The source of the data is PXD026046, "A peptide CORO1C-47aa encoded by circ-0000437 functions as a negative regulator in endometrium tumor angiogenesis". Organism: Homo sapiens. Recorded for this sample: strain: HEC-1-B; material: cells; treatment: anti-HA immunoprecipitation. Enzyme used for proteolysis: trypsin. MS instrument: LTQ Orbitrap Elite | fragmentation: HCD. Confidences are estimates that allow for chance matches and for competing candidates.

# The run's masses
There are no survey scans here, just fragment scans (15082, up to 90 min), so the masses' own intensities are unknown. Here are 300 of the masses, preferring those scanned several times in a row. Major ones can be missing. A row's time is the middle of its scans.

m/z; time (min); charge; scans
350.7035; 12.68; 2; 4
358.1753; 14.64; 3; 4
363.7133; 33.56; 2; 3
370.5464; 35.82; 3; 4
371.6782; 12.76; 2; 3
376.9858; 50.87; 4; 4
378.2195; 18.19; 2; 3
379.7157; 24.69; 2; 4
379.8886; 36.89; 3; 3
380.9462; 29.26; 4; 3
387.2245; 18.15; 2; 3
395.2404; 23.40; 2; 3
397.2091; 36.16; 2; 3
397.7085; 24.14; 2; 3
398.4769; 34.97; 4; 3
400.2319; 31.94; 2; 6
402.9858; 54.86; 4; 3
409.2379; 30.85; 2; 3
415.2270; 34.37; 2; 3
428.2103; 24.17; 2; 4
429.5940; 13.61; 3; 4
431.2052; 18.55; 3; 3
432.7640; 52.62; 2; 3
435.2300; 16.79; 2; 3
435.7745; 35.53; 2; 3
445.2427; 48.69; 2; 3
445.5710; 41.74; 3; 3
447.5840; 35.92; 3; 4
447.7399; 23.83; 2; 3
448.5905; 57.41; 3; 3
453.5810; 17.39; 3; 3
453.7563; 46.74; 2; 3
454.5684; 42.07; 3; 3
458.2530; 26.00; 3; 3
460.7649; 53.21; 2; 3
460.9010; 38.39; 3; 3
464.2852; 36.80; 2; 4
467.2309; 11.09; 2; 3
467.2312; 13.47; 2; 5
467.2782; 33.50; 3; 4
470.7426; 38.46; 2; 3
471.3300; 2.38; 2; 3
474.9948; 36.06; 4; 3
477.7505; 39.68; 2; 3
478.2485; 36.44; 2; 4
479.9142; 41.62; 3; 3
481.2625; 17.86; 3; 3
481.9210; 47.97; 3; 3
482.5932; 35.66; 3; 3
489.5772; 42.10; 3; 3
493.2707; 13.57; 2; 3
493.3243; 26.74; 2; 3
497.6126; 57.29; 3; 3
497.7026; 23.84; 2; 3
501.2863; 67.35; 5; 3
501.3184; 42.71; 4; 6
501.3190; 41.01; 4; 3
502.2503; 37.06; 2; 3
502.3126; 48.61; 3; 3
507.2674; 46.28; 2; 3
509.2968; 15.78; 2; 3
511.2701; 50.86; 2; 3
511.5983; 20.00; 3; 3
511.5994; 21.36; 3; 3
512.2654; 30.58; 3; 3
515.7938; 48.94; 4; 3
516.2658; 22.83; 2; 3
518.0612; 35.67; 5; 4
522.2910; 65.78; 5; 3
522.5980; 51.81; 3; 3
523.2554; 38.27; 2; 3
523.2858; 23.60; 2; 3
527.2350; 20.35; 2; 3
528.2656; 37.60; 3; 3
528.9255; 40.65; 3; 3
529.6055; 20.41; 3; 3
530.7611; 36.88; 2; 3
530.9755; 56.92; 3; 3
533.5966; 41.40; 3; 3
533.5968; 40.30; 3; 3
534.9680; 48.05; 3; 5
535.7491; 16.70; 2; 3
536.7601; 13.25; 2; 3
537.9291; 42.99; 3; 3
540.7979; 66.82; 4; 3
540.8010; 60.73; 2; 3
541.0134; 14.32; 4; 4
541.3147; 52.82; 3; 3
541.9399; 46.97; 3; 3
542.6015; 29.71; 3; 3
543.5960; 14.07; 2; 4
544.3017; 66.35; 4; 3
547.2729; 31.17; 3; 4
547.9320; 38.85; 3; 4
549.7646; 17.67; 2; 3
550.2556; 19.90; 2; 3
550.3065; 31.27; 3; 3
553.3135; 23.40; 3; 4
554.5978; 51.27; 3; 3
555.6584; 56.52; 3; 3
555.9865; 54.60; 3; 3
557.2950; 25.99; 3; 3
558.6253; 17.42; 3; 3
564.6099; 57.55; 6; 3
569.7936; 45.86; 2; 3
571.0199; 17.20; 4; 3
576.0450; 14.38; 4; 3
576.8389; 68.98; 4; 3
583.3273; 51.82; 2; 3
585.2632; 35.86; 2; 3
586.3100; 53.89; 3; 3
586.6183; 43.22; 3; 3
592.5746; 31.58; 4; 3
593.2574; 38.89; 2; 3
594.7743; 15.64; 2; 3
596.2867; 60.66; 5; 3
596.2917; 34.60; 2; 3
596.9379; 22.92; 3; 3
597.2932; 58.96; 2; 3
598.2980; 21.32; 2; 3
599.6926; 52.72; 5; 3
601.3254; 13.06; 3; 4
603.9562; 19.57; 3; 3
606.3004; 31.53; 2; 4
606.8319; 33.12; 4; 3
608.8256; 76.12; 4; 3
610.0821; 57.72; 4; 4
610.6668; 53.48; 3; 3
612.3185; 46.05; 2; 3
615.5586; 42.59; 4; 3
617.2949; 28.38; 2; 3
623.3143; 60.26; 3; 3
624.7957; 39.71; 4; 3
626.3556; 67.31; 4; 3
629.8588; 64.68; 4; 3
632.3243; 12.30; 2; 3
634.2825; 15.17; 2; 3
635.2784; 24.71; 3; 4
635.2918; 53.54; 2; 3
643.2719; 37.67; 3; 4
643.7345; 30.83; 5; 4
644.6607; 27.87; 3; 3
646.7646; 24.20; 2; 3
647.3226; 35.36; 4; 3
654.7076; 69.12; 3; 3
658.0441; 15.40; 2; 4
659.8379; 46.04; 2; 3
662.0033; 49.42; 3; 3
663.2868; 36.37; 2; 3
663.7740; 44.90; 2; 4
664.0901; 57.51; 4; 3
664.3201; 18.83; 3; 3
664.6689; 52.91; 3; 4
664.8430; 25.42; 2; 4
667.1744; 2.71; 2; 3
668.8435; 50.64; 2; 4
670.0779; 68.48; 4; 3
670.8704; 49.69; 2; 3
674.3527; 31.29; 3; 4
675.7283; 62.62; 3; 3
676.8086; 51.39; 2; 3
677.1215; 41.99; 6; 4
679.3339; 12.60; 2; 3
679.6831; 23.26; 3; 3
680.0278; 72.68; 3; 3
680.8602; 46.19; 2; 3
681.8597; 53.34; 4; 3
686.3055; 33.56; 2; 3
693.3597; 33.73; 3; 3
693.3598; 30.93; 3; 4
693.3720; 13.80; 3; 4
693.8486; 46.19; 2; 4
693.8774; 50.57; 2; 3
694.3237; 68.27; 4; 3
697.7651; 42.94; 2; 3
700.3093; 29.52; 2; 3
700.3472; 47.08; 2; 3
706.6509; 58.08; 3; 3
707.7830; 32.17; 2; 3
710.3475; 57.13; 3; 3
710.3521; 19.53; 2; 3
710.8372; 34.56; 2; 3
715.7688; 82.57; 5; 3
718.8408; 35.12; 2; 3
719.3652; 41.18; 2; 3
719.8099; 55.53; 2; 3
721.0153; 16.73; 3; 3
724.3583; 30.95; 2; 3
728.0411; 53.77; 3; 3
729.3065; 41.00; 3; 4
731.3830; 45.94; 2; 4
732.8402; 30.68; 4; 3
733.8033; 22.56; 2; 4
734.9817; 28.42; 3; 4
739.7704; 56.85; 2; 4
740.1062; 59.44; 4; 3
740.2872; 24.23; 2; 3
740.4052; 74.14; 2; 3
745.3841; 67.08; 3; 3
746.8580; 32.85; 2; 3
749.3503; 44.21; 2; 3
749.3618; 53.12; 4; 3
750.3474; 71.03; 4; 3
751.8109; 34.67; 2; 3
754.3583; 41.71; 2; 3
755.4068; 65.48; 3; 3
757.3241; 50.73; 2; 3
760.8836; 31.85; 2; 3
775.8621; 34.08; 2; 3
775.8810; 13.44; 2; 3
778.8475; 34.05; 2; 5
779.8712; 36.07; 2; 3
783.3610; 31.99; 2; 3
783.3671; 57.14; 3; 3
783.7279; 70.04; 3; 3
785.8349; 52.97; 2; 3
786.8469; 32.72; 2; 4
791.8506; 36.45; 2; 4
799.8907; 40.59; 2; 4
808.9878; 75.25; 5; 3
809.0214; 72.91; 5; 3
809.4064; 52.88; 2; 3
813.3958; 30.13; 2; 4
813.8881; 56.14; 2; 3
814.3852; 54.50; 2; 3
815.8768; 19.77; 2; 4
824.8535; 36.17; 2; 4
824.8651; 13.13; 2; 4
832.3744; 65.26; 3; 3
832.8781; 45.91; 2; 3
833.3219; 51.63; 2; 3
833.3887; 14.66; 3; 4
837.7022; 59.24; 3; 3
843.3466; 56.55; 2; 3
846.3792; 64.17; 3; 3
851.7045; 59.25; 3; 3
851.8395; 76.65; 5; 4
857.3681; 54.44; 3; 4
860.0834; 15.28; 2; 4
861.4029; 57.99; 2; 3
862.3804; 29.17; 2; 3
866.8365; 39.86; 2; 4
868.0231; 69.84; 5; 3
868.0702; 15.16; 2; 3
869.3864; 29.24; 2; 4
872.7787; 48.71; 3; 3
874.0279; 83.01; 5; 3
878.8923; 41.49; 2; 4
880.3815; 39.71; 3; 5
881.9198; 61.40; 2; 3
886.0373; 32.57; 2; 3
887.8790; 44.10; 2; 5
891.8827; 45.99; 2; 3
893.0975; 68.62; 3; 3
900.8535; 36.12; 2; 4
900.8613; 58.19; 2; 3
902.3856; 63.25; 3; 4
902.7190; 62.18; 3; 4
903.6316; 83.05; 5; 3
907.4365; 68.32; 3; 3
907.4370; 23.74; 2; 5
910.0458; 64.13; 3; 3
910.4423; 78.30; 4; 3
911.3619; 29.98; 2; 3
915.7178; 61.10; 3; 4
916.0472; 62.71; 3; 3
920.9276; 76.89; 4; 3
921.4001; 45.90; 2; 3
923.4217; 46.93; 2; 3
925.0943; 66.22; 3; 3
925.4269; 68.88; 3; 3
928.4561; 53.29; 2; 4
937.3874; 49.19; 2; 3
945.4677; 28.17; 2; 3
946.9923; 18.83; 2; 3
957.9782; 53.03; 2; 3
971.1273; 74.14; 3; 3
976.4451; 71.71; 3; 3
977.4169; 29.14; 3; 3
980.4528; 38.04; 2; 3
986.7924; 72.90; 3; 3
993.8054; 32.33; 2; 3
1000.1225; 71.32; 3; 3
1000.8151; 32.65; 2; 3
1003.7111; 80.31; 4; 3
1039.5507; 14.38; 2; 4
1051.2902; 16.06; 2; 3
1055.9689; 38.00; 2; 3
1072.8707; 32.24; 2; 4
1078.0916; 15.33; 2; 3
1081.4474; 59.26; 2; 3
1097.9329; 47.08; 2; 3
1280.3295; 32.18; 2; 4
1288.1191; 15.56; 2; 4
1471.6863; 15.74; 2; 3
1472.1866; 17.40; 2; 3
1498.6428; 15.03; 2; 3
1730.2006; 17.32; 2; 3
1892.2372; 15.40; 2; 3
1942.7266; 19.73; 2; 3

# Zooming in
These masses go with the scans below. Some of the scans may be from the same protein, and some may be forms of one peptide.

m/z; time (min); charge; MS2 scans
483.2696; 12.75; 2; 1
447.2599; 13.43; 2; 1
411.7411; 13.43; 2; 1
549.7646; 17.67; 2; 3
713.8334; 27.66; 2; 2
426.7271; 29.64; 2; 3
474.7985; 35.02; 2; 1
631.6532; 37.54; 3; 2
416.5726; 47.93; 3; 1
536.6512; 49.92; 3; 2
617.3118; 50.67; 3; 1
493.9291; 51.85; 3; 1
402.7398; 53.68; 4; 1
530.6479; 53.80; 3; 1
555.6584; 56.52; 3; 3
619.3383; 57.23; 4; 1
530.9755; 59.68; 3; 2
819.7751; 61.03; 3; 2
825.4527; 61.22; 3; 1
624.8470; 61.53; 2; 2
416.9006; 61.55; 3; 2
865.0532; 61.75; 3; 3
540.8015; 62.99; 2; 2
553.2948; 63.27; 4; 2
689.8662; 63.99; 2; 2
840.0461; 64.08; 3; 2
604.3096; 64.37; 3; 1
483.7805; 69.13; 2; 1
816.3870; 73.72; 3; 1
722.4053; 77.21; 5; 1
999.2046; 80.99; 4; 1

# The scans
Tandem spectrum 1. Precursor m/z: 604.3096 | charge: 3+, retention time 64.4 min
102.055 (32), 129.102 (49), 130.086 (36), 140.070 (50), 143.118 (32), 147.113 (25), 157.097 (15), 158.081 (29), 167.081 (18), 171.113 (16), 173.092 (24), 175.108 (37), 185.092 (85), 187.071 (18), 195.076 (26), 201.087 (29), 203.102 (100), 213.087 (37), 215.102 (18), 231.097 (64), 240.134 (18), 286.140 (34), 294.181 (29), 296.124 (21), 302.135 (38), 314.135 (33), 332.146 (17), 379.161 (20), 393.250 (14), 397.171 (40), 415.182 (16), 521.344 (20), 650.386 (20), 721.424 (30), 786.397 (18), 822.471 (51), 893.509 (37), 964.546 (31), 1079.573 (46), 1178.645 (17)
Identified fragments:
102.055: a1
129.102: y1-H2O
130.086: y1-NH3
143.118: AV-CO internal
147.113: y1
171.113: AV internal
173.092: AT internal
187.071: DA internal
201.087: EA internal
203.102: a2
213.087: b2-H2O
215.102: VD internal
231.097: b2
286.140: AVD internal
294.181: y2
302.135: TEA internal
314.135: b3-H2O
332.146: b3
393.250: y3
415.182: b4-H2O
521.344: y4
650.386: y5
721.424: y6
822.471: y7
893.509: y8
964.546: y9
1079.573: y10
1178.645: y11
Candidates:
  ETTTEAVDAATAEKVFK (high, 99%)

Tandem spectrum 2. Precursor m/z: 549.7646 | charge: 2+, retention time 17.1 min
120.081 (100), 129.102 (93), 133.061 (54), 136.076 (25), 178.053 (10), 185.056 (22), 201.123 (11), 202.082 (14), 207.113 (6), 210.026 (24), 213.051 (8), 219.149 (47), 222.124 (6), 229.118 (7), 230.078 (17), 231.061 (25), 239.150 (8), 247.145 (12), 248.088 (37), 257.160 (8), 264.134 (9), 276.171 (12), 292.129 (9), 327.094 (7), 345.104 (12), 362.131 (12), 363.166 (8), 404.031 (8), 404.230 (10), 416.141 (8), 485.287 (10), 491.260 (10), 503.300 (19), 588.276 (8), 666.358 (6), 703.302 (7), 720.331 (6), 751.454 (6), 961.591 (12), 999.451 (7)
Identified fragments:
120.081: F immonium
133.061: y1
136.076: Y immonium
219.149: a2
230.078: y2-H2O
231.061: y2-NH3
247.145: b2
248.088: y2
257.160: KQ internal
264.134: QY-CO internal
276.171: FK internal
292.129: QY internal
345.104: y3-NH3
362.131: y3
363.166: QYA internal
404.230: FKQ internal
416.141: y4-NH3
485.287: b4-H2O
491.260: KQYA internal
503.300: b4
666.358: b5
999.451: y8
Candidates:
  VFKQYANDN (high, 99%)

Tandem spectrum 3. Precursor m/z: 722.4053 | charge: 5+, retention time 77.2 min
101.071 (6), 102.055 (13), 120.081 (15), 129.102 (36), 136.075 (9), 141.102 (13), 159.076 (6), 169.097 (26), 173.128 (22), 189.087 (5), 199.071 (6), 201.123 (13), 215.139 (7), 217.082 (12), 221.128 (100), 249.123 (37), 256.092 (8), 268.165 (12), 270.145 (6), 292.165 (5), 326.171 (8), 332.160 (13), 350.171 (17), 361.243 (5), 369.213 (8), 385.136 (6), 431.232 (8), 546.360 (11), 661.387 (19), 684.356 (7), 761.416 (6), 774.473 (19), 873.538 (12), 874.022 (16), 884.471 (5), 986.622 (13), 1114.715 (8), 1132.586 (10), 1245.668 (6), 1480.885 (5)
Identified fragments:
102.055: E immonium
120.081: F immonium
129.102: y1-H2O
136.075: Y immonium
141.102: PA-CO internal
159.076: AS internal
169.097: PA internal
173.128: TV-CO internal
189.087: SE-CO internal
199.071: SE-H2O internal
201.123: TV internal
215.139: LT internal
217.082: SE internal
221.128: a2
249.123: b2
268.165: PAV internal
270.145: TPA internal
292.165: YK internal
326.171: PEV internal
332.160: b3-H2O
350.171: b3
361.243: y3
369.213: TPAV internal
431.232: b4-H2O
546.360: y5
661.387: y6
774.473: y7
873.538: y8
874.022: y16^2+
986.622: y9
1114.715: y10
1132.586: b10
1245.668: b11
Candidates:
  TFTVTEKPEVIDASELTPAVTTYKLVIN(+0.98)GKTLK (fairly high, 90%)

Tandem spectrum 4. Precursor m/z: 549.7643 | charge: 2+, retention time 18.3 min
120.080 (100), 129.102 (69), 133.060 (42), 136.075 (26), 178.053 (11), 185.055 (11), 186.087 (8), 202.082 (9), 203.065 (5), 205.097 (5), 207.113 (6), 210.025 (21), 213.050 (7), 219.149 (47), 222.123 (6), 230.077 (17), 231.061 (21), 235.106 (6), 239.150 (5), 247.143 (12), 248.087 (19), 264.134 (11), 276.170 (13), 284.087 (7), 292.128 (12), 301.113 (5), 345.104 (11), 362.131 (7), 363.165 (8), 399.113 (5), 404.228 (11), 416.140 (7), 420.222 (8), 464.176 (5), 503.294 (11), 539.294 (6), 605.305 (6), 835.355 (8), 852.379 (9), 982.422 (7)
The same precursor as scan 2. The peaks in common include scan 2's b2, b4, y1, y2 and y3.
Identified fragments:
120.080: F immonium
133.060: y1
136.075: Y immonium
186.087: AN internal
207.113: YA-CO internal
219.149: a2
230.077: y2-H2O
231.061: y2-NH3
235.106: YA internal
247.143: b2
248.087: y2
264.134: QY-CO internal
276.170: FK internal
292.128: QY internal
301.113: AND internal
345.104: y3-NH3
362.131: y3
363.165: QYA internal
404.228: FKQ internal
416.140: y4-NH3
420.222: KQY internal
464.176: YAND internal
503.294: b4
835.355: y7-NH3
852.379: y7
982.422: y8-NH3
Candidates:
  VFKQYANDN (high, 99%)

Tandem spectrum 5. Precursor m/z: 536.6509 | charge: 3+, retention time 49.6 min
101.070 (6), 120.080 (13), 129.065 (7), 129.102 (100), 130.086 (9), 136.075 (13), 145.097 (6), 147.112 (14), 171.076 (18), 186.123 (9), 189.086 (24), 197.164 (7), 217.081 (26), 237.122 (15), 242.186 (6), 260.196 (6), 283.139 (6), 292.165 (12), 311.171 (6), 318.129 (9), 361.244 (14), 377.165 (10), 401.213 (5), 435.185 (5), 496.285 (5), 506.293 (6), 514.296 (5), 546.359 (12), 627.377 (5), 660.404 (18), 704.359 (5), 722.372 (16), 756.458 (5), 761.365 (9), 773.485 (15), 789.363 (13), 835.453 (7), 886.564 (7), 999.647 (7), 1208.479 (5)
Identified fragments:
129.102: y1-H2O
130.086: y1-NH3
136.075: Y immonium
147.112: y1
186.123: GK internal
189.086: a2
217.081: b2
242.186: y2-H2O
260.196: y2
292.165: YK internal
318.129: b3
361.244: y3
401.213: NGKT internal
506.293: TYKL internal
546.359: y5
660.404: y6
704.359: b6-H2O
722.372: b6
756.458: y7-NH3
773.485: y7
835.453: b7
886.564: y8
999.647: y9
Candidates:
  TDTYKLILNGKTLK (high, 99%)

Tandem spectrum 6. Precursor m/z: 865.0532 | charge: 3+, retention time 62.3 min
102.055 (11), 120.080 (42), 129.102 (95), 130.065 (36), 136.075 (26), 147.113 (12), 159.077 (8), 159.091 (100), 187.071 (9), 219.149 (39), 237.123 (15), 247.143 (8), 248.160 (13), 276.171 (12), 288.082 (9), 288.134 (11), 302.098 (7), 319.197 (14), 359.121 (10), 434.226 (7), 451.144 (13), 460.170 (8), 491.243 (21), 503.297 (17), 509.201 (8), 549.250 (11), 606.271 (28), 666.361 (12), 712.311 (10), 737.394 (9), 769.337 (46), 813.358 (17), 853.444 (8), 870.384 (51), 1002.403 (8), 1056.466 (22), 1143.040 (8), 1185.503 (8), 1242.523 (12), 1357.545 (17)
Compared with scan 2, the neutral mass is about 1494.62 Da heavier. Recurring here: scan 2's b2, b4 and b5.
Identified fragments:
102.055: E immonium
120.080: F immonium
129.102: y1-H2O
136.075: Y immonium
147.113: y1
159.077: GE-CO internal
159.091: W immonium
187.071: GE internal
219.149: a2
237.123: y4-H2O^2+
247.143: b2
248.160: y2
276.171: FK internal
288.082: DD(+57.02) internal
288.134: WT internal
302.098: DGE internal
319.197: y3
359.121: DD(+57.02)A internal
451.144: YDD(+57.02) internal
460.170: DD(+57.02)AT internal
491.243: y4
503.297: b4
606.271: y5
666.361: b5
737.394: b6
769.337: y6
870.384: y7
1056.466: y8
1185.503: y9
1242.523: y10
1357.545: y11
Candidates:
  VFKQYANDNGVDGEWTYDD(+57.02)ATK (low, 55%)
  VFKQYANDNGVDGEWTYD(+57.02)DATK (very low, 15%)
These differ only in where the modification sits.

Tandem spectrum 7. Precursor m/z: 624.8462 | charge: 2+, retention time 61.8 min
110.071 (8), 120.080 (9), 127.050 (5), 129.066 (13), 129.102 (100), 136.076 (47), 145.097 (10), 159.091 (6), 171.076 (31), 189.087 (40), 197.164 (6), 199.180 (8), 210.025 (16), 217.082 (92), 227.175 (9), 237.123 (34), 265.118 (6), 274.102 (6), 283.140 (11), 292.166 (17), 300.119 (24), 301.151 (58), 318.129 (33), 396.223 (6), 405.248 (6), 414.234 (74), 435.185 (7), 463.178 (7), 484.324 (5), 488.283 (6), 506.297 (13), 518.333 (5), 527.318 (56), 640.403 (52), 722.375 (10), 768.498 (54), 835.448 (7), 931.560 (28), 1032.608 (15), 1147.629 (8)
Compared with scan 5, the neutral mass is about 359.25 Da lighter. Recurring here: that scan's b2, b3, b6 and b7. Moved by the same mass: that scan's y6 to 301.151 (y3 here), y7 to 414.234 (y4 here), y8 to 527.318 (y5 here), y9 to 640.403 (y6 here).
Identified fragments:
129.102: y1-H2O
136.076: Y immonium
189.087: a2
199.180: LI-CO internal
217.082: b2
227.175: LI internal
237.123: TY-CO internal
265.118: TY internal
283.140: y3-H2O
292.166: YK internal
300.119: b3-H2O
301.151: y3
318.129: b3
396.223: y4-H2O
405.248: YKL internal
414.234: y4
463.178: b4-H2O
506.297: TYKL internal
518.333: YKLI internal
527.318: y5
640.403: y6
722.375: b6
768.498: y7
835.448: b7
931.560: y8
1032.608: y9
1147.629: y10
Candidates:
  TDTYKLILN(-17.03)GK (medium, 75%)

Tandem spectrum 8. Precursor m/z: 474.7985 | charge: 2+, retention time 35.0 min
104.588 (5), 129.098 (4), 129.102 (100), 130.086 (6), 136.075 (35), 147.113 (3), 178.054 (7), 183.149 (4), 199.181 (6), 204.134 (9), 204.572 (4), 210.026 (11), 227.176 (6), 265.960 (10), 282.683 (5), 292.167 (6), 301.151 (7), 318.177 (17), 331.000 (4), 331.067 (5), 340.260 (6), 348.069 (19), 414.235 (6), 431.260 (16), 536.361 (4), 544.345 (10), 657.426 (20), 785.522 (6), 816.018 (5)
Identified fragments:
129.102: y1-H2O
130.086: y1-NH3
136.075: Y immonium
147.113: y1
199.181: LI-CO internal
204.134: y2
227.176: LI internal
292.167: b2
301.151: y3-NH3
318.177: y3
340.260: LIL internal
414.235: y4-NH3
431.260: y4
544.345: y5
657.426: y6
785.522: y7
Candidates:
  YKLILNGK (high, 99%)

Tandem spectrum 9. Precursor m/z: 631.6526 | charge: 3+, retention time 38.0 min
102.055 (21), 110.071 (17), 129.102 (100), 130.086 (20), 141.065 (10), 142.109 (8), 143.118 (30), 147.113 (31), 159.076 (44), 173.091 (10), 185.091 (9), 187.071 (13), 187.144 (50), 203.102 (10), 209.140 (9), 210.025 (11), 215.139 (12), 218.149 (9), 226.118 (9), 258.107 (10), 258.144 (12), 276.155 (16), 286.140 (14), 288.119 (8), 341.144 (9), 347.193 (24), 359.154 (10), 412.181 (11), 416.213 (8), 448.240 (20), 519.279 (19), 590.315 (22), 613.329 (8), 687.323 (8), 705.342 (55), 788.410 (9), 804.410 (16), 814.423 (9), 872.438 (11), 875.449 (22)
Identified fragments:
102.055: E immonium
129.102: y1-H2O
130.086: y1-NH3
147.113: y1
159.076: b1
173.091: AT internal
185.091: TT-H2O internal
187.071: GE internal
203.102: TT internal
258.107: DAA internal
258.144: y2-H2O
276.155: y2
286.140: AVD internal
288.119: GET internal
347.193: y3
359.154: DAAT internal
416.213: KGET internal
448.240: y4
519.279: y5
590.315: y6
705.342: y7
788.410: b7
804.410: y8
872.438: b8-NH3
875.449: y9
Candidates:
  (+57.02)-TLKGETTTEAVDAATAEK (low, 60%)
  TLKGE(+57.02)TTTEAVDAATAEK (very low, 5%)
These differ only in where the modification sits.

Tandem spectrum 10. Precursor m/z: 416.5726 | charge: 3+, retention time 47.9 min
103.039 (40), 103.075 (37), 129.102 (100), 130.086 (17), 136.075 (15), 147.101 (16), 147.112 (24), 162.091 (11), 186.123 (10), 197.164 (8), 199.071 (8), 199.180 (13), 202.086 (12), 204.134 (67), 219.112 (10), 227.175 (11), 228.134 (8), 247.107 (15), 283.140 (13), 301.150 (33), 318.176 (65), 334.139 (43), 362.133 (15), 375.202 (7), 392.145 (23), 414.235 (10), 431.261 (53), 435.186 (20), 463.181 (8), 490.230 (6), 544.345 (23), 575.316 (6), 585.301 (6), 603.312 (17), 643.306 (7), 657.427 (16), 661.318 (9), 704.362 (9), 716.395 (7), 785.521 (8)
Compared with scan 8, this peptide measures about 299.11 Da heavier. Recurring here: scan 8's y1, y2, y3, y4, y5, y6 and y7.
Identified fragments:
129.102: y1-H2O
130.086: y1-NH3
136.075: Y immonium
147.112: y1
186.123: y2-H2O
199.071: b2
199.180: LI-CO internal
204.134: y2
227.175: LI internal
228.134: LN internal
301.150: y3-NH3
318.176: y3
362.133: D(-18.01)TY internal
414.235: y4-NH3
431.261: y4
435.186: a4
463.181: b4
490.230: D(-18.01)TYK internal
544.345: y5
657.427: y6
704.362: b6
785.521: y7
Candidates:
  TD(-18.01)TYKLILNGK (low, 55%)
  T(-18.01)DTYKLILNGK (very low, 25%)
  TDT(-18.01)YKLILNGK (very low, 5%)
These differ only in where the modification sits.

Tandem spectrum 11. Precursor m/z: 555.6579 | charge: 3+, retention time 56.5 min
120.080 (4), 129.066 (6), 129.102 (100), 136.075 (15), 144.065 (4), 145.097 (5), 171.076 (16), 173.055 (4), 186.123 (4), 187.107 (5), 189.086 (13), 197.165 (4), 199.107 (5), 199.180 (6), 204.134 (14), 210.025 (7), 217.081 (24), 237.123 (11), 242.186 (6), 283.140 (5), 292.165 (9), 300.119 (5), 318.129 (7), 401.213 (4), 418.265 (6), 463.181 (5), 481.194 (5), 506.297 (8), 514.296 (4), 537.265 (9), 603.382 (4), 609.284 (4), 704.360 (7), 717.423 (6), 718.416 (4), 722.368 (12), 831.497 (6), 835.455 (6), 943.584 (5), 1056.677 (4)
Identified fragments: nothing assigned
Candidates: no confident match

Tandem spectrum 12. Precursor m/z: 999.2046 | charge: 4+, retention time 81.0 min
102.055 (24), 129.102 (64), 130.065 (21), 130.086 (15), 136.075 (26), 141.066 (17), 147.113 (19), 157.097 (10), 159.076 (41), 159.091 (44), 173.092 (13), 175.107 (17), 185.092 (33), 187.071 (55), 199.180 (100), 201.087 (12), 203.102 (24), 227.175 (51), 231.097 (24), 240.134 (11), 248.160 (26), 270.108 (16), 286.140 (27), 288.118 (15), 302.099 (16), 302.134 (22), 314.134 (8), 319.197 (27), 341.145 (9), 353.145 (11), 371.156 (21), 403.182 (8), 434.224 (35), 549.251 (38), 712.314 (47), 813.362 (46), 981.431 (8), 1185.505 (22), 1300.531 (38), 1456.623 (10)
Identified fragments:
102.055: E immonium
129.102: y1-H2O
130.086: y1-NH3
136.075: Y immonium
147.113: y1
157.097: GV internal
159.076: a2
159.091: W immonium
173.092: AT internal
175.107: TT-CO internal
185.092: TT-H2O internal
187.071: b2
201.087: EA internal
203.102: TT internal
231.097: ET internal
248.160: y2
270.108: b3-H2O
286.140: AVD internal
288.118: b3
302.099: DGE internal
302.134: TEA internal
319.197: y3
371.156: b4-H2O
403.182: TTEA internal
434.224: y4
549.251: y5
712.314: y6
813.362: y7
981.431: y8-H2O
1185.505: y10
1300.531: y11
1456.623: y13
Candidates:
  GETTTEAVDAATAEKVFKQYANDN(-17.03)GVDGEWTYDDATK (very low, 15%)
  GETTTEAVDAATAEKVFKQYAN(-17.03)DNGVDGEWTYDDATK (very low, 15%)
  GETTTEAVDAATAEKVFKQ(-17.03)YANDNGVDGEWTYDDATK (very low, 5%)
These differ only in where the modification sits.

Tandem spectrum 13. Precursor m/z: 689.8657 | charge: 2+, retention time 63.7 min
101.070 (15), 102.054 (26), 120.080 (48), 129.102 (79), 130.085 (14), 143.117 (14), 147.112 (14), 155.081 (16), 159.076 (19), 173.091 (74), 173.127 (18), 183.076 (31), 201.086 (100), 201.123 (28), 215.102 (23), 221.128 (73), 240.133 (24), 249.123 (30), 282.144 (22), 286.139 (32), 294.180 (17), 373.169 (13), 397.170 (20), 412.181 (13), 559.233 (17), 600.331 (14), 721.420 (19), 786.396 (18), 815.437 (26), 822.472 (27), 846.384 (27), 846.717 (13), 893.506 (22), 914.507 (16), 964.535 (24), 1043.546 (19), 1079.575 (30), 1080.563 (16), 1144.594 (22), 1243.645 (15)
Relative to scan 1, the neutral mass is about 432.19 Da lighter. The peaks in common include scan 1's y1, y2, y6, y7, y8, y9 and y10.
Identified fragments:
102.054: a1
120.080: F immonium
129.102: y1-H2O
130.085: y1-NH3
147.112: y1
173.091: a2
183.076: b2-H2O
201.086: b2
215.102: VD internal
282.144: b3-H2O
286.139: AVD internal
294.180: y2
373.169: ATAE internal
397.170: b4-H2O
721.420: y6
822.472: y7
893.506: y8
964.535: y9
1079.575: y10
Candidates:
  EAVDAATAEKVFK (high, 99%)

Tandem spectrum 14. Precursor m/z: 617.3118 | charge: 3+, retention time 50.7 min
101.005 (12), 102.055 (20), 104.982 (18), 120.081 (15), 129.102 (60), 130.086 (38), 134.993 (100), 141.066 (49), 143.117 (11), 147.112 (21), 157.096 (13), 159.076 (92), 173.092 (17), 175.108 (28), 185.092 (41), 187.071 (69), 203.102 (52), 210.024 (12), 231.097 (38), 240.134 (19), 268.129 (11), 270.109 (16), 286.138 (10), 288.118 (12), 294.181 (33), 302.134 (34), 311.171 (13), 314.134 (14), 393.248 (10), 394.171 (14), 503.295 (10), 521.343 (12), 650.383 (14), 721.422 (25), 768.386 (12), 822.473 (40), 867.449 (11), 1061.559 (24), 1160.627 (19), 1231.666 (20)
Against scan 1, the neutral mass is about 39.01 Da heavier. The peaks in common include scan 1's y1, y2, y3, y4, y5, y6 and y7.
Identified fragments:
102.055: E immonium
120.081: F immonium
129.102: y1-H2O
130.086: y1-NH3
147.112: y1
159.076: a2
173.092: AT internal
175.108: TT-CO internal
185.092: TT-H2O internal
187.071: b2
203.102: TT internal
231.097: ET internal
268.129: AVD(-18.01) internal
270.109: b3-H2O
288.118: b3
294.181: y2
302.134: TEA internal
393.248: y3
521.343: y4
650.383: y5
721.422: y6
822.473: y7
1061.559: y10
1160.627: y11
1231.666: y12
Candidates:
  GETTTEAVD(-18.01)AATAEKVFK (fairly high, 85%)

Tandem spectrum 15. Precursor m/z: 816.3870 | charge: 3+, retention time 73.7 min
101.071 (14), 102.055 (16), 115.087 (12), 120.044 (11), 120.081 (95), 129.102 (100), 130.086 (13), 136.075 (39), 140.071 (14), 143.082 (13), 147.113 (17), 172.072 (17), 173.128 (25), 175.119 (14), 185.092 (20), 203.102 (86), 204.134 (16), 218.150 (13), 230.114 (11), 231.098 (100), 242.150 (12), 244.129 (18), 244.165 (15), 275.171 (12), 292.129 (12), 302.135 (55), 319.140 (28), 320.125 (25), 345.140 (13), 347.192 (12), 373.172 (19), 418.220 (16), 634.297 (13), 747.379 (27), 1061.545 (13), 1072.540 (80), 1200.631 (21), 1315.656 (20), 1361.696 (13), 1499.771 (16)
Identified fragments:
101.071: Q immonium
102.055: E immonium
115.087: AA-CO internal
143.082: AA internal
175.119: y1
203.102: a2
230.114: TQ internal
231.098: b2
244.129: DK internal
302.135: b3
345.140: TQD internal
373.172: b4
418.220: y3
634.297: y5
747.379: y6
1072.540: y9
1200.631: y10
1315.656: y11
Candidates:
  TEAAATQDC(+57.02)ALDKPLDLSEWGR (high, 99%)

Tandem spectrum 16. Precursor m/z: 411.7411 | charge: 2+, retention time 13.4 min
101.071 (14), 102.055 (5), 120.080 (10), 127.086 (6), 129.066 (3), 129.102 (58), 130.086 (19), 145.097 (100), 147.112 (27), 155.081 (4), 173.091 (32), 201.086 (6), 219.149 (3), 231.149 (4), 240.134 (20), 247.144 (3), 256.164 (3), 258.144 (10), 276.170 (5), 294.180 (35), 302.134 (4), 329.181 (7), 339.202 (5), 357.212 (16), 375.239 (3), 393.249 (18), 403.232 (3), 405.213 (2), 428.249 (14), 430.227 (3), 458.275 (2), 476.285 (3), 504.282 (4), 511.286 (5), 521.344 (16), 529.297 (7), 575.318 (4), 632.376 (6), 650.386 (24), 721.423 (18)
Against scan 13, the neutral mass is about 556.25 Da lighter. Shared peaks include that scan's y1, y2 and y6.
Identified fragments:
102.055: E immonium
120.080: F immonium
129.102: y1-H2O
130.086: y1-NH3
145.097: a2
147.112: y1
155.081: b2-H2O
173.091: b2
201.086: AE internal
219.149: VF-CO internal
240.134: EK-H2O internal
247.144: VF internal
258.144: EK internal
276.170: y2-H2O
294.180: y2
302.134: b3
329.181: AEK internal
339.202: EKV-H2O internal
357.212: EKV internal
375.239: y3-H2O
393.249: y3
428.249: AEKV internal
430.227: b4
504.282: EKVF internal
511.286: b5-H2O
521.344: y4
529.297: b5
632.376: y5-H2O
650.386: y5
721.423: y6
Candidates:
  TAEKVFK (high, 99%)

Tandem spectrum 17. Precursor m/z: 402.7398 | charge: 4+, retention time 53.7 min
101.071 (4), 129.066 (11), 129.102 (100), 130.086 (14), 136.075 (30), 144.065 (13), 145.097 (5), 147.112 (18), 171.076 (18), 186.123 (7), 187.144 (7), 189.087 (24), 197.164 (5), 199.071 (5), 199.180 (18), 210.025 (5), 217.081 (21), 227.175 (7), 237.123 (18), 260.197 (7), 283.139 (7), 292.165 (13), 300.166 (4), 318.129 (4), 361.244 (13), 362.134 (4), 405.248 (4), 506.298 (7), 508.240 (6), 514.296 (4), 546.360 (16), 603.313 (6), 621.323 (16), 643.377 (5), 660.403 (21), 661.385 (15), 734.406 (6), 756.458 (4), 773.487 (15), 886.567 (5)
Same neutral mass as scan 5, at another charge, but 4 min later. Recurring here: scan 5's b3, y1, y2, y3, y5, y6, y7 and y8.
Identified fragments:
129.102: y1-H2O
130.086: y1-NH3
136.075: Y immonium
147.112: y1
189.087: a2
199.071: b2-H2O
217.081: b2
260.197: y2
300.166: NGK internal
318.129: b3
361.244: y3
405.248: YKL internal
506.298: TYKL internal
508.240: DTYK internal
546.360: y5
643.377: y6-NH3
660.403: y6
756.458: y7-NH3
773.487: y7
886.567: y8
Candidates:
  TDTYKLILNGKTLK (high, 99%)

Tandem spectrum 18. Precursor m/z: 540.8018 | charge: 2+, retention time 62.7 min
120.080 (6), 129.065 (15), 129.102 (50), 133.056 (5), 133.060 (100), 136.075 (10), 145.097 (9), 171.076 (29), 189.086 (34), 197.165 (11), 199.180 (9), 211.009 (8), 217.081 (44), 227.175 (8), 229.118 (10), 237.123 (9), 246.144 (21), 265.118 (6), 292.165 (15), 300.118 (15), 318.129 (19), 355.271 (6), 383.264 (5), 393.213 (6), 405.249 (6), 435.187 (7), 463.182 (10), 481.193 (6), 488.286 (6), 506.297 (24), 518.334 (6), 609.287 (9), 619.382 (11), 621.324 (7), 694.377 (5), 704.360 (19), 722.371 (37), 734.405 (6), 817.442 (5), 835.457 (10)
Against scan 17, the neutral mass is about 527.34 Da lighter. Recurring here: that scan's b2 and b3. Moved by the same mass: scan 17's y6 to 133.060 (y1 here), y7 to 246.144 (y2 here).
Identified fragments:
133.060: y1
136.075: Y immonium
189.086: a2
199.180: LI-CO internal
217.081: b2
227.175: LI internal
229.118: y2-NH3
237.123: TY-CO internal
246.144: y2
265.118: TY internal
292.165: YK internal
300.118: b3-H2O
318.129: b3
355.271: KLI internal
393.213: TYK internal
405.249: YKL internal
463.182: b4-H2O
481.193: b4
506.297: TYKL internal
518.334: YKLI internal
609.287: b5
694.377: a6
704.360: b6-H2O
722.371: b6
817.442: b7-H2O
835.457: b7
Candidates:
  TDTYKLILN (high, 99%)

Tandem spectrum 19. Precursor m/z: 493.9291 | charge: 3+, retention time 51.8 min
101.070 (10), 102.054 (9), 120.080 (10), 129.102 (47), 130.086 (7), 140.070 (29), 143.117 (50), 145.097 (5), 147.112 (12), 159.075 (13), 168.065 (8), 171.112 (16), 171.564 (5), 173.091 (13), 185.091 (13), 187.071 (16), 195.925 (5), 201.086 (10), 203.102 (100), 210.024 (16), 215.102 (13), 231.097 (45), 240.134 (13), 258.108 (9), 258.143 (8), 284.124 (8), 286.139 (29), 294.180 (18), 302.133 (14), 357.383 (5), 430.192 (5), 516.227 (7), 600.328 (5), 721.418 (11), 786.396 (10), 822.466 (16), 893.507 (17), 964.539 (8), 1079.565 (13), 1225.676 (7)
Against scan 13, the neutral mass is about 101.05 Da heavier. Recurring here: that scan's y1, y2, y6, y7, y8, y9 and y10. Shifted by that mass: scan 13's b2 to 302.133 (b3 here).
Identified fragments:
102.054: E immonium
120.080: F immonium
129.102: y1-H2O
130.086: y1-NH3
143.117: AV-CO internal
145.097: AT-CO internal
147.112: y1
159.075: DA-CO internal
171.112: AV internal
173.091: AT internal
187.071: DA internal
201.086: EA internal
203.102: a2
215.102: VD internal
231.097: b2
240.134: EK-H2O internal
258.108: DAA internal
258.143: EK internal
284.124: b3-H2O
286.139: AVD internal
294.180: y2
302.133: b3
516.227: b5
721.418: y6
822.466: y7
893.507: y8
964.539: y9
1079.565: y10
Candidates:
  TEAVDAATAEKVFK (high, 99%)

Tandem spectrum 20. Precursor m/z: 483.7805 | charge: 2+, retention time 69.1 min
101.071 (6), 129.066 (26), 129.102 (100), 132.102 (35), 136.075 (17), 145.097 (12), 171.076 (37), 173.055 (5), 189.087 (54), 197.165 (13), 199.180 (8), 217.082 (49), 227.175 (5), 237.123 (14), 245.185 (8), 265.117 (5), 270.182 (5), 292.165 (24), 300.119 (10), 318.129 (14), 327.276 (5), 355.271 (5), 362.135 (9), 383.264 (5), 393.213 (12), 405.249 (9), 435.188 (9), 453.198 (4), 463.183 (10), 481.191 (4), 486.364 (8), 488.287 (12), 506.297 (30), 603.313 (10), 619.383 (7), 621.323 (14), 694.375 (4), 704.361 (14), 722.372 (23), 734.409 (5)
Relative to scan 18, the neutral mass is about 114.04 Da lighter. Shared peaks include scan 18's b2, b3, b4 and b6. Shifted by that mass: that scan's y2 to 132.102 (y1 here).
Identified fragments:
132.102: y1
136.075: Y immonium
189.087: a2
217.082: b2
227.175: y2-H2O
245.185: y2
300.119: b3-H2O
318.129: b3
355.271: KLI internal
393.213: TYK internal
405.249: YKL internal
453.198: a4
463.183: b4-H2O
481.191: b4
486.364: y4
506.297: TYKL internal
694.375: a6
704.361: b6-H2O
722.372: b6
Candidates:
  TDTYKLIL (high, 99%)

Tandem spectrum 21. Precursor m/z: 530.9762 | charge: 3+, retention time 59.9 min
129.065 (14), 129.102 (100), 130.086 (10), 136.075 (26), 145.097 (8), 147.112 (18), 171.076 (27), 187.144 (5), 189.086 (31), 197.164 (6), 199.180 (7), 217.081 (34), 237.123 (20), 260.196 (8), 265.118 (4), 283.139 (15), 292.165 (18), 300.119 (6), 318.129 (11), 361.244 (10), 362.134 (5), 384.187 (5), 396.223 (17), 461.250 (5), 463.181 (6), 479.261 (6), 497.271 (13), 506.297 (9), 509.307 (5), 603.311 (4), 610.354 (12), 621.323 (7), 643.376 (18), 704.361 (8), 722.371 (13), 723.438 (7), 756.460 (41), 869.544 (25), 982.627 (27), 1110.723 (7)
Relative to scan 17, the neutral mass is about 17.02 Da lighter. Recurring here: scan 17's b2, b3, y1, y2 and y3. Moved by the same mass: that scan's y6 to 643.376, y7 to 756.460, y8 to 869.544.
Identified fragments:
129.102: y1-H2O
130.086: y1-NH3
136.075: Y immonium
147.112: y1
189.086: a2
217.081: b2
237.123: TY-CO internal
260.196: y2
265.118: TY internal
283.139: N(-17.03)GK internal
292.165: YK internal
300.119: b3-H2O
318.129: b3
361.244: y3
384.187: N(-17.03)GKT internal
396.223: LN(-17.03)GK internal
463.181: b4-H2O
506.297: TYKL internal
643.376: y6
704.361: b6-H2O
722.371: b6
756.460: y7
869.544: y8
982.627: y9
1110.723: y10
Candidates:
  TDTYKLILN(-17.03)GKTLK (medium, 70%)

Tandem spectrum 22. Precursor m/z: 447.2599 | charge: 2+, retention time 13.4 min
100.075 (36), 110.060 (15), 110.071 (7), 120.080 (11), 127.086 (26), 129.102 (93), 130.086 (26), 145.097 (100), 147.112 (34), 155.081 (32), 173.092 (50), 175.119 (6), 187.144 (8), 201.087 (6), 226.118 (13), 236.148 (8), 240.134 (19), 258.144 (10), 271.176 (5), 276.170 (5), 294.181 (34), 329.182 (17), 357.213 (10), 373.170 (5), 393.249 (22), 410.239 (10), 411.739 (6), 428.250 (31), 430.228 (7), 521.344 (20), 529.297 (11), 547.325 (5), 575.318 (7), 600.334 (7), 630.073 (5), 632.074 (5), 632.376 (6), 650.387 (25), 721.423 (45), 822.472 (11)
Against scan 16, the neutral mass is about 71.04 Da heavier. Shared peaks include scan 16's y1, y2, y3, y4, y5 and y6. Moved by the same mass: scan 16's b3 to 373.170 (b4 here), b5 to 600.334 (b6 here).
Identified fragments:
120.080: F immonium
129.102: y1-H2O
130.086: y1-NH3
145.097: a2
147.112: y1
155.081: b2-H2O
173.092: b2
201.087: AE internal
226.118: b3-H2O
240.134: EK-H2O internal
258.144: EK internal
276.170: y2-H2O
294.181: y2
329.182: AEK internal
357.213: EKV internal
373.170: b4
393.249: y3
411.739: y7^2+
428.250: AEKV internal
430.228: TAEK internal
521.344: y4
600.334: b6
632.376: y5-H2O
650.387: y5
721.423: y6
822.472: y7
Candidates:
  ATAEKVFK (high, 99%)

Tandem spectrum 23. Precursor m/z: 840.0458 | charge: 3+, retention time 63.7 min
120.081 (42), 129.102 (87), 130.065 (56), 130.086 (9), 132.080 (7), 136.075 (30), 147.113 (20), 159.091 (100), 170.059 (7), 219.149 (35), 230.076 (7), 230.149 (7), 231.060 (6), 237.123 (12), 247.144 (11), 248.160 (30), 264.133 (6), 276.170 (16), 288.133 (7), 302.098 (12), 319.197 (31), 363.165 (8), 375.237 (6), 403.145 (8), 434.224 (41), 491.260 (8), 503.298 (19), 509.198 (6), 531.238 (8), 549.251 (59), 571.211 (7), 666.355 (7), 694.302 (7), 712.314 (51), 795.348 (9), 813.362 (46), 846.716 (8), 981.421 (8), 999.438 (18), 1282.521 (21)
Compared with scan 2, the neutral mass is about 1419.60 Da heavier. Shared peaks include scan 2's b2, b4 and b5.
Identified fragments:
120.081: F immonium
129.102: y1-H2O
130.086: y1-NH3
136.075: Y immonium
147.113: y1
159.091: W immonium
219.149: a2
230.076: ND internal
230.149: y2-H2O
231.060: DD internal
247.144: b2
248.160: y2
276.170: FK internal
288.133: WT internal
302.098: DDA internal
319.197: y3
363.165: QYA internal
375.237: b3
403.145: DDAT internal
434.224: y4
491.260: KQYA internal
503.298: b4
531.238: y5-H2O
549.251: y5
666.355: b5
694.302: y6-H2O
712.314: y6
795.348: y7-H2O
813.362: y7
981.421: y8-H2O
999.438: y8
1282.521: y11
Candidates:
  VFKQYANDNGVD(-18.01)GEWTYDDATK (medium, 70%)
  VFKQYANDNGVDGE(-18.01)WTYDDATK (very low, 10%)
  VFKQYAND(-18.01)NGVDGEWTYDDATK (very low, 5%)
These differ only in where the modification sits.

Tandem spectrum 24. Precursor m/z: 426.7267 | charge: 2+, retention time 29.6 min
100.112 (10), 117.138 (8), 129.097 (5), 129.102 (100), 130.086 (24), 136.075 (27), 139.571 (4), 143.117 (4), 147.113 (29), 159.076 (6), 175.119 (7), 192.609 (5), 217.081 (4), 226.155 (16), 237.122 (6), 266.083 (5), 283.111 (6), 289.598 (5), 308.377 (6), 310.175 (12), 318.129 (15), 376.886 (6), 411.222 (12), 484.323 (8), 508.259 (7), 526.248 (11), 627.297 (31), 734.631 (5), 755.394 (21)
Identified fragments:
129.102: y1-H2O
130.086: y1-NH3
136.075: Y immonium
147.113: y1
217.081: TD internal
226.155: b2
310.175: y2
318.129: TDT internal
411.222: y3
526.248: y4
627.297: y5
755.394: y6
Candidates:
  PKTDTYK (high, 99%)

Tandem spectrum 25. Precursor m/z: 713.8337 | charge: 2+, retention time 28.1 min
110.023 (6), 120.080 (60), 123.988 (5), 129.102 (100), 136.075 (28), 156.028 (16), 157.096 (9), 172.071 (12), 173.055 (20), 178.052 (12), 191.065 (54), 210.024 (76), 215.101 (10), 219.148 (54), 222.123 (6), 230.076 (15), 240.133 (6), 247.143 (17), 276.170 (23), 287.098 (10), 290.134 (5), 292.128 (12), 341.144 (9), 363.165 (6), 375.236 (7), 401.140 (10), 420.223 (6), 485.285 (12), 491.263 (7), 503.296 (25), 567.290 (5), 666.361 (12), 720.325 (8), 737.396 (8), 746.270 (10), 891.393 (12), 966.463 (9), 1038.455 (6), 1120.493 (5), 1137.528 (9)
Against scan 2, this peptide measures about 328.14 Da heavier. The peaks in common include that scan's b2, b4 and b5.
Identified fragments:
120.080: F immonium
129.102: GV-CO internal
136.075: Y immonium
157.096: GV internal
172.071: NG internal
173.055: y2-H2O
191.065: y2
215.101: VD internal
219.148: a2
230.076: ND internal
247.143: b2
276.170: FK internal
287.098: DNG internal
290.134: y3
292.128: QY internal
363.165: QYA internal
375.236: b3
401.140: NDNG internal
420.223: KQY internal
485.285: b4-H2O
491.263: KQYA internal
503.296: b4
567.290: FKQY internal
666.361: b5
737.396: b6
966.463: b8
1120.493: b10-NH3
1137.528: b10
Candidates:
  VFKQYANDNGVDG (high, 99%)

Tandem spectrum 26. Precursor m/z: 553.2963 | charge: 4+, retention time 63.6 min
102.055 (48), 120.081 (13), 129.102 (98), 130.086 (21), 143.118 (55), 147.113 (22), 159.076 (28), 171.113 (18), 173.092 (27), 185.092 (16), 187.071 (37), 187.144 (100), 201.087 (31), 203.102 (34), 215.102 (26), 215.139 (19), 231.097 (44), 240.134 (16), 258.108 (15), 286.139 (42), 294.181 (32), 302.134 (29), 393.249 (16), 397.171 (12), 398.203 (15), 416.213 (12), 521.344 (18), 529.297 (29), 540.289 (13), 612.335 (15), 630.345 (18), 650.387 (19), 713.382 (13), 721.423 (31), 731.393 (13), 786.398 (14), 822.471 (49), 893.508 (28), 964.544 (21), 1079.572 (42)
Against scan 1, the neutral mass is about 399.25 Da heavier. Shared peaks include scan 1's y3, y4, y5, y6, y7, y8, y9 and y10. Shifted by that mass: that scan's b2 to 630.345 (b6 here), b3 to 731.393 (b7 here).
Identified fragments:
102.055: E immonium
120.081: F immonium
129.102: y1-H2O
130.086: y1-NH3
143.118: AV-CO internal
147.113: y1
159.076: GE-CO internal
171.113: AV internal
173.092: AT internal
185.092: TT-H2O internal
187.071: GE internal
187.144: a2
201.087: EA internal
203.102: TT internal
215.102: VD internal
215.139: b2
231.097: ET internal
258.108: DAA internal
286.139: AVD internal
294.181: y2
302.134: TEA internal
393.249: y3
416.213: KGET internal
521.344: y4
529.297: b5
540.289: y10^2+
612.335: b6-H2O
630.345: b6
650.387: y5
713.382: b7-H2O
721.423: y6
731.393: b7
822.471: y7
893.508: y8
964.544: y9
1079.572: y10
Candidates:
  TLKGETTTEAVDAATAEKVFK (high, 99%)

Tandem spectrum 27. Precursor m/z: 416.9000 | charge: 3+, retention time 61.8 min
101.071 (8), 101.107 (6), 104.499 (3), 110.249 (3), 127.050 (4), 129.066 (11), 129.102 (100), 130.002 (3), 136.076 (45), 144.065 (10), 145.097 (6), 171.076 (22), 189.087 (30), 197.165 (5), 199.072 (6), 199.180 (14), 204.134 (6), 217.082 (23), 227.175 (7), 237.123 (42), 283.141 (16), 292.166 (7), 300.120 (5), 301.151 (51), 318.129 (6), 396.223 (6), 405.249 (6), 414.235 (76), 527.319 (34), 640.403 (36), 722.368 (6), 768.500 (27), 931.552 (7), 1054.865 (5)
Compared with scan 18, this peptide measures about 168.09 Da heavier. Shared peaks include scan 18's b2, b3 and b6. Moved by the same mass: that scan's y1 to 301.151 (y3 here), y2 to 414.235 (y4 here).
Identified fragments:
101.107: K immonium
129.102: y1-H2O
136.076: Y immonium
189.087: a2
199.072: b2-H2O
199.180: LI-CO internal
204.134: y2
217.082: b2
227.175: LI internal
283.141: y3-H2O
292.166: YK internal
300.120: b3-H2O
301.151: y3
318.129: b3
396.223: y4-H2O
405.249: YKL internal
414.235: y4
527.319: y5
640.403: y6
722.368: b6
768.500: y7
Candidates:
  TDTYKLILN(-17.03)GK (medium, 75%)

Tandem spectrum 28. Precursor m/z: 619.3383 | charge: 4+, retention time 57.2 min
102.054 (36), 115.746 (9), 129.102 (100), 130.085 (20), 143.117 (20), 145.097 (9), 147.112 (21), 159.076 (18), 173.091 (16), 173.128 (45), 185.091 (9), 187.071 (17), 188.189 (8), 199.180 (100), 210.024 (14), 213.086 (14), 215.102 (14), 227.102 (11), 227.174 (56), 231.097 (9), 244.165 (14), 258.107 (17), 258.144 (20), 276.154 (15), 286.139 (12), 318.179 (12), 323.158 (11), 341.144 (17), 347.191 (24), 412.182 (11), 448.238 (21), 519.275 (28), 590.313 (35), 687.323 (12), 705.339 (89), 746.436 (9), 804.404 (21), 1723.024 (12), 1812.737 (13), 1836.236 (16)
Identified fragments:
102.054: E immonium
129.102: y1-H2O
130.085: y1-NH3
145.097: AT-CO internal
147.112: y1
159.076: GE-CO internal
173.091: AT internal
187.071: GE internal
199.180: a2
213.086: ET-H2O internal
215.102: VD internal
227.174: b2
231.097: ET internal
258.107: DAA internal
258.144: y2-H2O
276.154: y2
286.139: AVD internal
347.191: y3
448.238: y4
519.275: y5
590.313: y6
687.323: y7-H2O
705.339: y7
804.404: y8
Candidates:
  LILNGKTLKGETTTEAVDAATAEK (fairly high, 90%)

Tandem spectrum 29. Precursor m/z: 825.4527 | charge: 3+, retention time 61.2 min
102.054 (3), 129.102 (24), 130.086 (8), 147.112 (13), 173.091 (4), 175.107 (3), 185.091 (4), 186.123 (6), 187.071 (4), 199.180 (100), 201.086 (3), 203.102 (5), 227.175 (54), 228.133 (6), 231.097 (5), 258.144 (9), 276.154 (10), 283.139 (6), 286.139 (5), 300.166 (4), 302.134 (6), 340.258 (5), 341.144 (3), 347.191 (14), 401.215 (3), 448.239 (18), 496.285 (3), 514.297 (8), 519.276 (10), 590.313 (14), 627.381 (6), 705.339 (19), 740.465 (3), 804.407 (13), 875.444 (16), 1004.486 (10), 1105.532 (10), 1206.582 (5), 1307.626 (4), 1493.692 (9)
The same neutral mass as scan 28, at another charge, but 4 min later. The peaks in common include that scan's y1, y2, y3, y4, y5, y6, y7 and y8.
Identified fragments:
102.054: E immonium
129.102: y1-H2O
130.086: y1-NH3
147.112: y1
173.091: AT internal
175.107: TT-CO internal
185.091: TT-H2O internal
186.123: GK internal
187.071: GE internal
199.180: a2
201.086: EA internal
203.102: TT internal
227.175: b2
228.133: LN internal
231.097: ET internal
258.144: y2-H2O
276.154: y2
286.139: AVD internal
300.166: NGK internal
302.134: TEA internal
340.258: b3
347.191: y3
401.215: NGKT internal
448.239: y4
519.276: y5
590.313: y6
705.339: y7
740.465: b7
804.407: y8
875.444: y9
1004.486: y10
1105.532: y11
1206.582: y12
1307.626: y13
1493.692: y15
Candidates:
  LILNGKTLKGETTTEAVDAATAEK (high, 99%)

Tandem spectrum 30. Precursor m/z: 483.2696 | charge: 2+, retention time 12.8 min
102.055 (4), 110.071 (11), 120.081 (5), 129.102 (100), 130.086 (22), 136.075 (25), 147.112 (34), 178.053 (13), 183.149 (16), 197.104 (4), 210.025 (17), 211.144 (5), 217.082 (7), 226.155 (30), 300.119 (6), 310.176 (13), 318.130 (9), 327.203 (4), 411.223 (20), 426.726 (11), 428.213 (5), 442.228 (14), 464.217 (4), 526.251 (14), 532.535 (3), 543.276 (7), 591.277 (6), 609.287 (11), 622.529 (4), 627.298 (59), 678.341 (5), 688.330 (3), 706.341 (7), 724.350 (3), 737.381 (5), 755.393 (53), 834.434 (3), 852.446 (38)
Compared with scan 24, the neutral mass is about 113.09 Da heavier. The peaks in common include that scan's y1, y2, y3, y4, y5 and y6.
Identified fragments:
129.102: y1-H2O
130.086: y1-NH3
136.075: Y immonium
147.112: y1
183.149: a2
211.144: b2
217.082: TD internal
226.155: PK internal
300.119: TDT-H2O internal
310.176: y2
318.130: TDT internal
327.203: PKT internal
411.223: y3
426.726: y7^2+
442.228: PKTD internal
526.251: y4
543.276: PKTDT internal
609.287: y5-H2O
627.298: y5
706.341: PKTDTY internal
737.381: y6-H2O
755.393: y6
834.434: y7-H2O
852.446: y7
Candidates:
  LPKTDTYK (high, 99%)

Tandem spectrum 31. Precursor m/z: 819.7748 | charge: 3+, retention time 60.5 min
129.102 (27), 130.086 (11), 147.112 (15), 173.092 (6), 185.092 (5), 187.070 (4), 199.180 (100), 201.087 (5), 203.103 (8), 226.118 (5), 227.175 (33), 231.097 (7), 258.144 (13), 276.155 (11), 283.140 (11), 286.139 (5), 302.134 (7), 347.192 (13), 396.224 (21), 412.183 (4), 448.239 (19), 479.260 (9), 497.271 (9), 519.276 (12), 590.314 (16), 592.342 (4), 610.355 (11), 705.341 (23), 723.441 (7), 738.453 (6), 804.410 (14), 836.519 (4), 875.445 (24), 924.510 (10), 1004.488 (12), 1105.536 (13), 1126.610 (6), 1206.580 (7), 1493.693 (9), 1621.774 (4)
Compared with scan 28, this peptide measures about 17.02 Da lighter. Shared peaks include that scan's y1, y2, y3, y4, y5, y6, y7 and y8.
Identified fragments:
129.102: y1-H2O
130.086: y1-NH3
147.112: y1
173.092: AT internal
185.092: TT-H2O internal
187.070: GE internal
199.180: a2
201.087: EA internal
203.103: TT internal
227.175: b2
231.097: ET internal
258.144: y2-H2O
276.155: y2
283.140: N(-17.03)GK internal
286.139: AVD internal
302.134: TEA internal
347.192: y3
396.224: LN(-17.03)GK internal
448.239: y4
519.276: y5
590.314: y6
705.341: y7
723.441: b7
804.410: y8
836.519: b8
875.445: y9
1004.488: y10
1105.536: y11
1206.580: y12
1493.693: y15
Candidates:
  LILN(-17.03)GKTLKGETTTEAVDAATAEK (medium, 65%)

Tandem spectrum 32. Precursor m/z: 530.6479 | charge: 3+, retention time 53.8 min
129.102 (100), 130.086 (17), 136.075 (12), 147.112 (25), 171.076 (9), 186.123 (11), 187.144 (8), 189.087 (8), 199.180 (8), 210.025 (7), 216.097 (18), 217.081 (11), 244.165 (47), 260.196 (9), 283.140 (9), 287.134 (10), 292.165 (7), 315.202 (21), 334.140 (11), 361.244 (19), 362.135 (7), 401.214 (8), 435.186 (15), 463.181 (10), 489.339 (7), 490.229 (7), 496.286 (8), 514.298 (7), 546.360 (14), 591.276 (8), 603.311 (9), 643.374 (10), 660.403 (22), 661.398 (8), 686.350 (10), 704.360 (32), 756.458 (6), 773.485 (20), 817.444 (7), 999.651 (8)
Relative to scan 17, the neutral mass is about 18.01 Da lighter. Shared peaks include that scan's b2, y1, y2, y3, y5, y6 and y7.
Identified fragments:
129.102: y1-H2O
130.086: y1-NH3
136.075: Y immonium
147.112: y1
186.123: GK internal
189.087: a2
217.081: b2
260.196: y2
287.134: b5-H2O^2+
292.165: YK internal
361.244: y3
362.135: DT(-18.01)Y internal
401.214: NGKT internal
435.186: a4
463.181: b4
489.339: y4
490.229: DT(-18.01)YK internal
546.360: y5
591.276: b5
643.374: y6-NH3
660.403: y6
686.350: b6-H2O
704.360: b6
756.458: y7-NH3
773.485: y7
817.444: b7
999.651: y9
Candidates:
  TDT(-18.01)YKLILNGKTLK (medium, 75%)
  TD(-18.01)TYKLILNGKTLK (very low, 5%)
These differ only in where the modification sits.

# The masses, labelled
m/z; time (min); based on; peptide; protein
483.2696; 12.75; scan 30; LPKTDTYK; spg of Streptococcus sp., a contaminant
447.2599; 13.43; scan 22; ATAEKVFK; spg of Streptococcus sp., a contaminant
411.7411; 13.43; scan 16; TAEKVFK; spg of Streptococcus sp., a contaminant
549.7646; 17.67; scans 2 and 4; VFKQYANDN; spg of Streptococcus sp., a contaminant
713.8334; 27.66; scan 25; VFKQYANDNGVDG; spg of Streptococcus sp., a contaminant
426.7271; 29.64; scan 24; PKTDTYK; spg of Streptococcus sp., a contaminant
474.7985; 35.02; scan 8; YKLILNGK; spg of Streptococcus sp., a contaminant
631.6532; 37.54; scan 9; (+57.02)-TLKGETTTEAVDAATAEK (uncertain); spg of Streptococcus sp., a contaminant, if the peptide is right
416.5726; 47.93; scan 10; TD(-18.01)TYKLILNGK (site uncertain); spg of Streptococcus sp., a contaminant
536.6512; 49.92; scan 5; TDTYKLILNGKTLK; spg of Streptococcus sp., a contaminant
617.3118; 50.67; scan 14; GETTTEAVD(-18.01)AATAEKVFK; spg of Streptococcus sp., a contaminant
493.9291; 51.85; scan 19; TEAVDAATAEKVFK; spg of Streptococcus sp., a contaminant
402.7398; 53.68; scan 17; TDTYKLILNGKTLK; spg of Streptococcus sp., a contaminant
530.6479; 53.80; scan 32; TDT(-18.01)YKLILNGKTLK (site uncertain); spg of Streptococcus sp., a contaminant
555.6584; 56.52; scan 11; unknown; -
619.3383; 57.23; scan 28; LILNGKTLKGETTTEAVDAATAEK; spg of Streptococcus sp., a contaminant
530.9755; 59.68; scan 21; TDTYKLILN(-17.03)GKTLK (uncertain); spg of Streptococcus sp., a contaminant, if the peptide is right
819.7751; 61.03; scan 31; LILN(-17.03)GKTLKGETTTEAVDAATAEK (uncertain); spg of Streptococcus sp., a contaminant, if the peptide is right
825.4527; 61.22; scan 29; LILNGKTLKGETTTEAVDAATAEK; spg of Streptococcus sp., a contaminant
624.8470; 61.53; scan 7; TDTYKLILN(-17.03)GK (uncertain); spg of Streptococcus sp., a contaminant, if the peptide is right
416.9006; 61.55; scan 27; TDTYKLILN(-17.03)GK (uncertain); spg of Streptococcus sp., a contaminant, if the peptide is right
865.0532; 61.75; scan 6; VFKQYANDNGVDGEWTYDD(+57.02)ATK (uncertain); spg of Streptococcus sp., a contaminant, if the peptide is right
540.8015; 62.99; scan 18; TDTYKLILN; spg of Streptococcus sp., a contaminant
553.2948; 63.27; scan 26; TLKGETTTEAVDAATAEKVFK; spg of Streptococcus sp., a contaminant
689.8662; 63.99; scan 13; EAVDAATAEKVFK; spg of Streptococcus sp., a contaminant
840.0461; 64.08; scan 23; VFKQYANDNGVD(-18.01)GEWTYDDATK (site uncertain); spg of Streptococcus sp., a contaminant
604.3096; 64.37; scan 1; ETTTEAVDAATAEKVFK; spg of Streptococcus sp., a contaminant
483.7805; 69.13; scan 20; TDTYKLIL; spg of Streptococcus sp., a contaminant
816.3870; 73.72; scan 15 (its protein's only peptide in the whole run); TEAAATQDC(+57.02)ALDKPLDLSEWGR; RBBP8NL (rests on one peptide)
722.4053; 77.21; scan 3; TFTVTEKPEVIDASELTPAVTTYKLVIN(+0.98)GKTLK; spg of Streptococcus sp., a contaminant
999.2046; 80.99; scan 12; GETTTEAVDAATAEKVFKQYANDN(-17.03)GVDGEWTYDDATK (only a guess); spg of Streptococcus sp., a contaminant, if the peptide is right

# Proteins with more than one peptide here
- Scans 1, 2, 3, 4, 5, 8, 10, 13, 14, 16, 17, 18, 19, 20, 22, 23, 24, 25, 26, 28, 29, 30 and 32: 19 peptides of Immunoglobulin G-binding protein G (spg, P06654, Streptococcus sp.), a common contaminant. These scans cover residues 223-309 of its 448 residues. Scans 6, 7, 9, 12, 21, 27 and 31 may belong here too.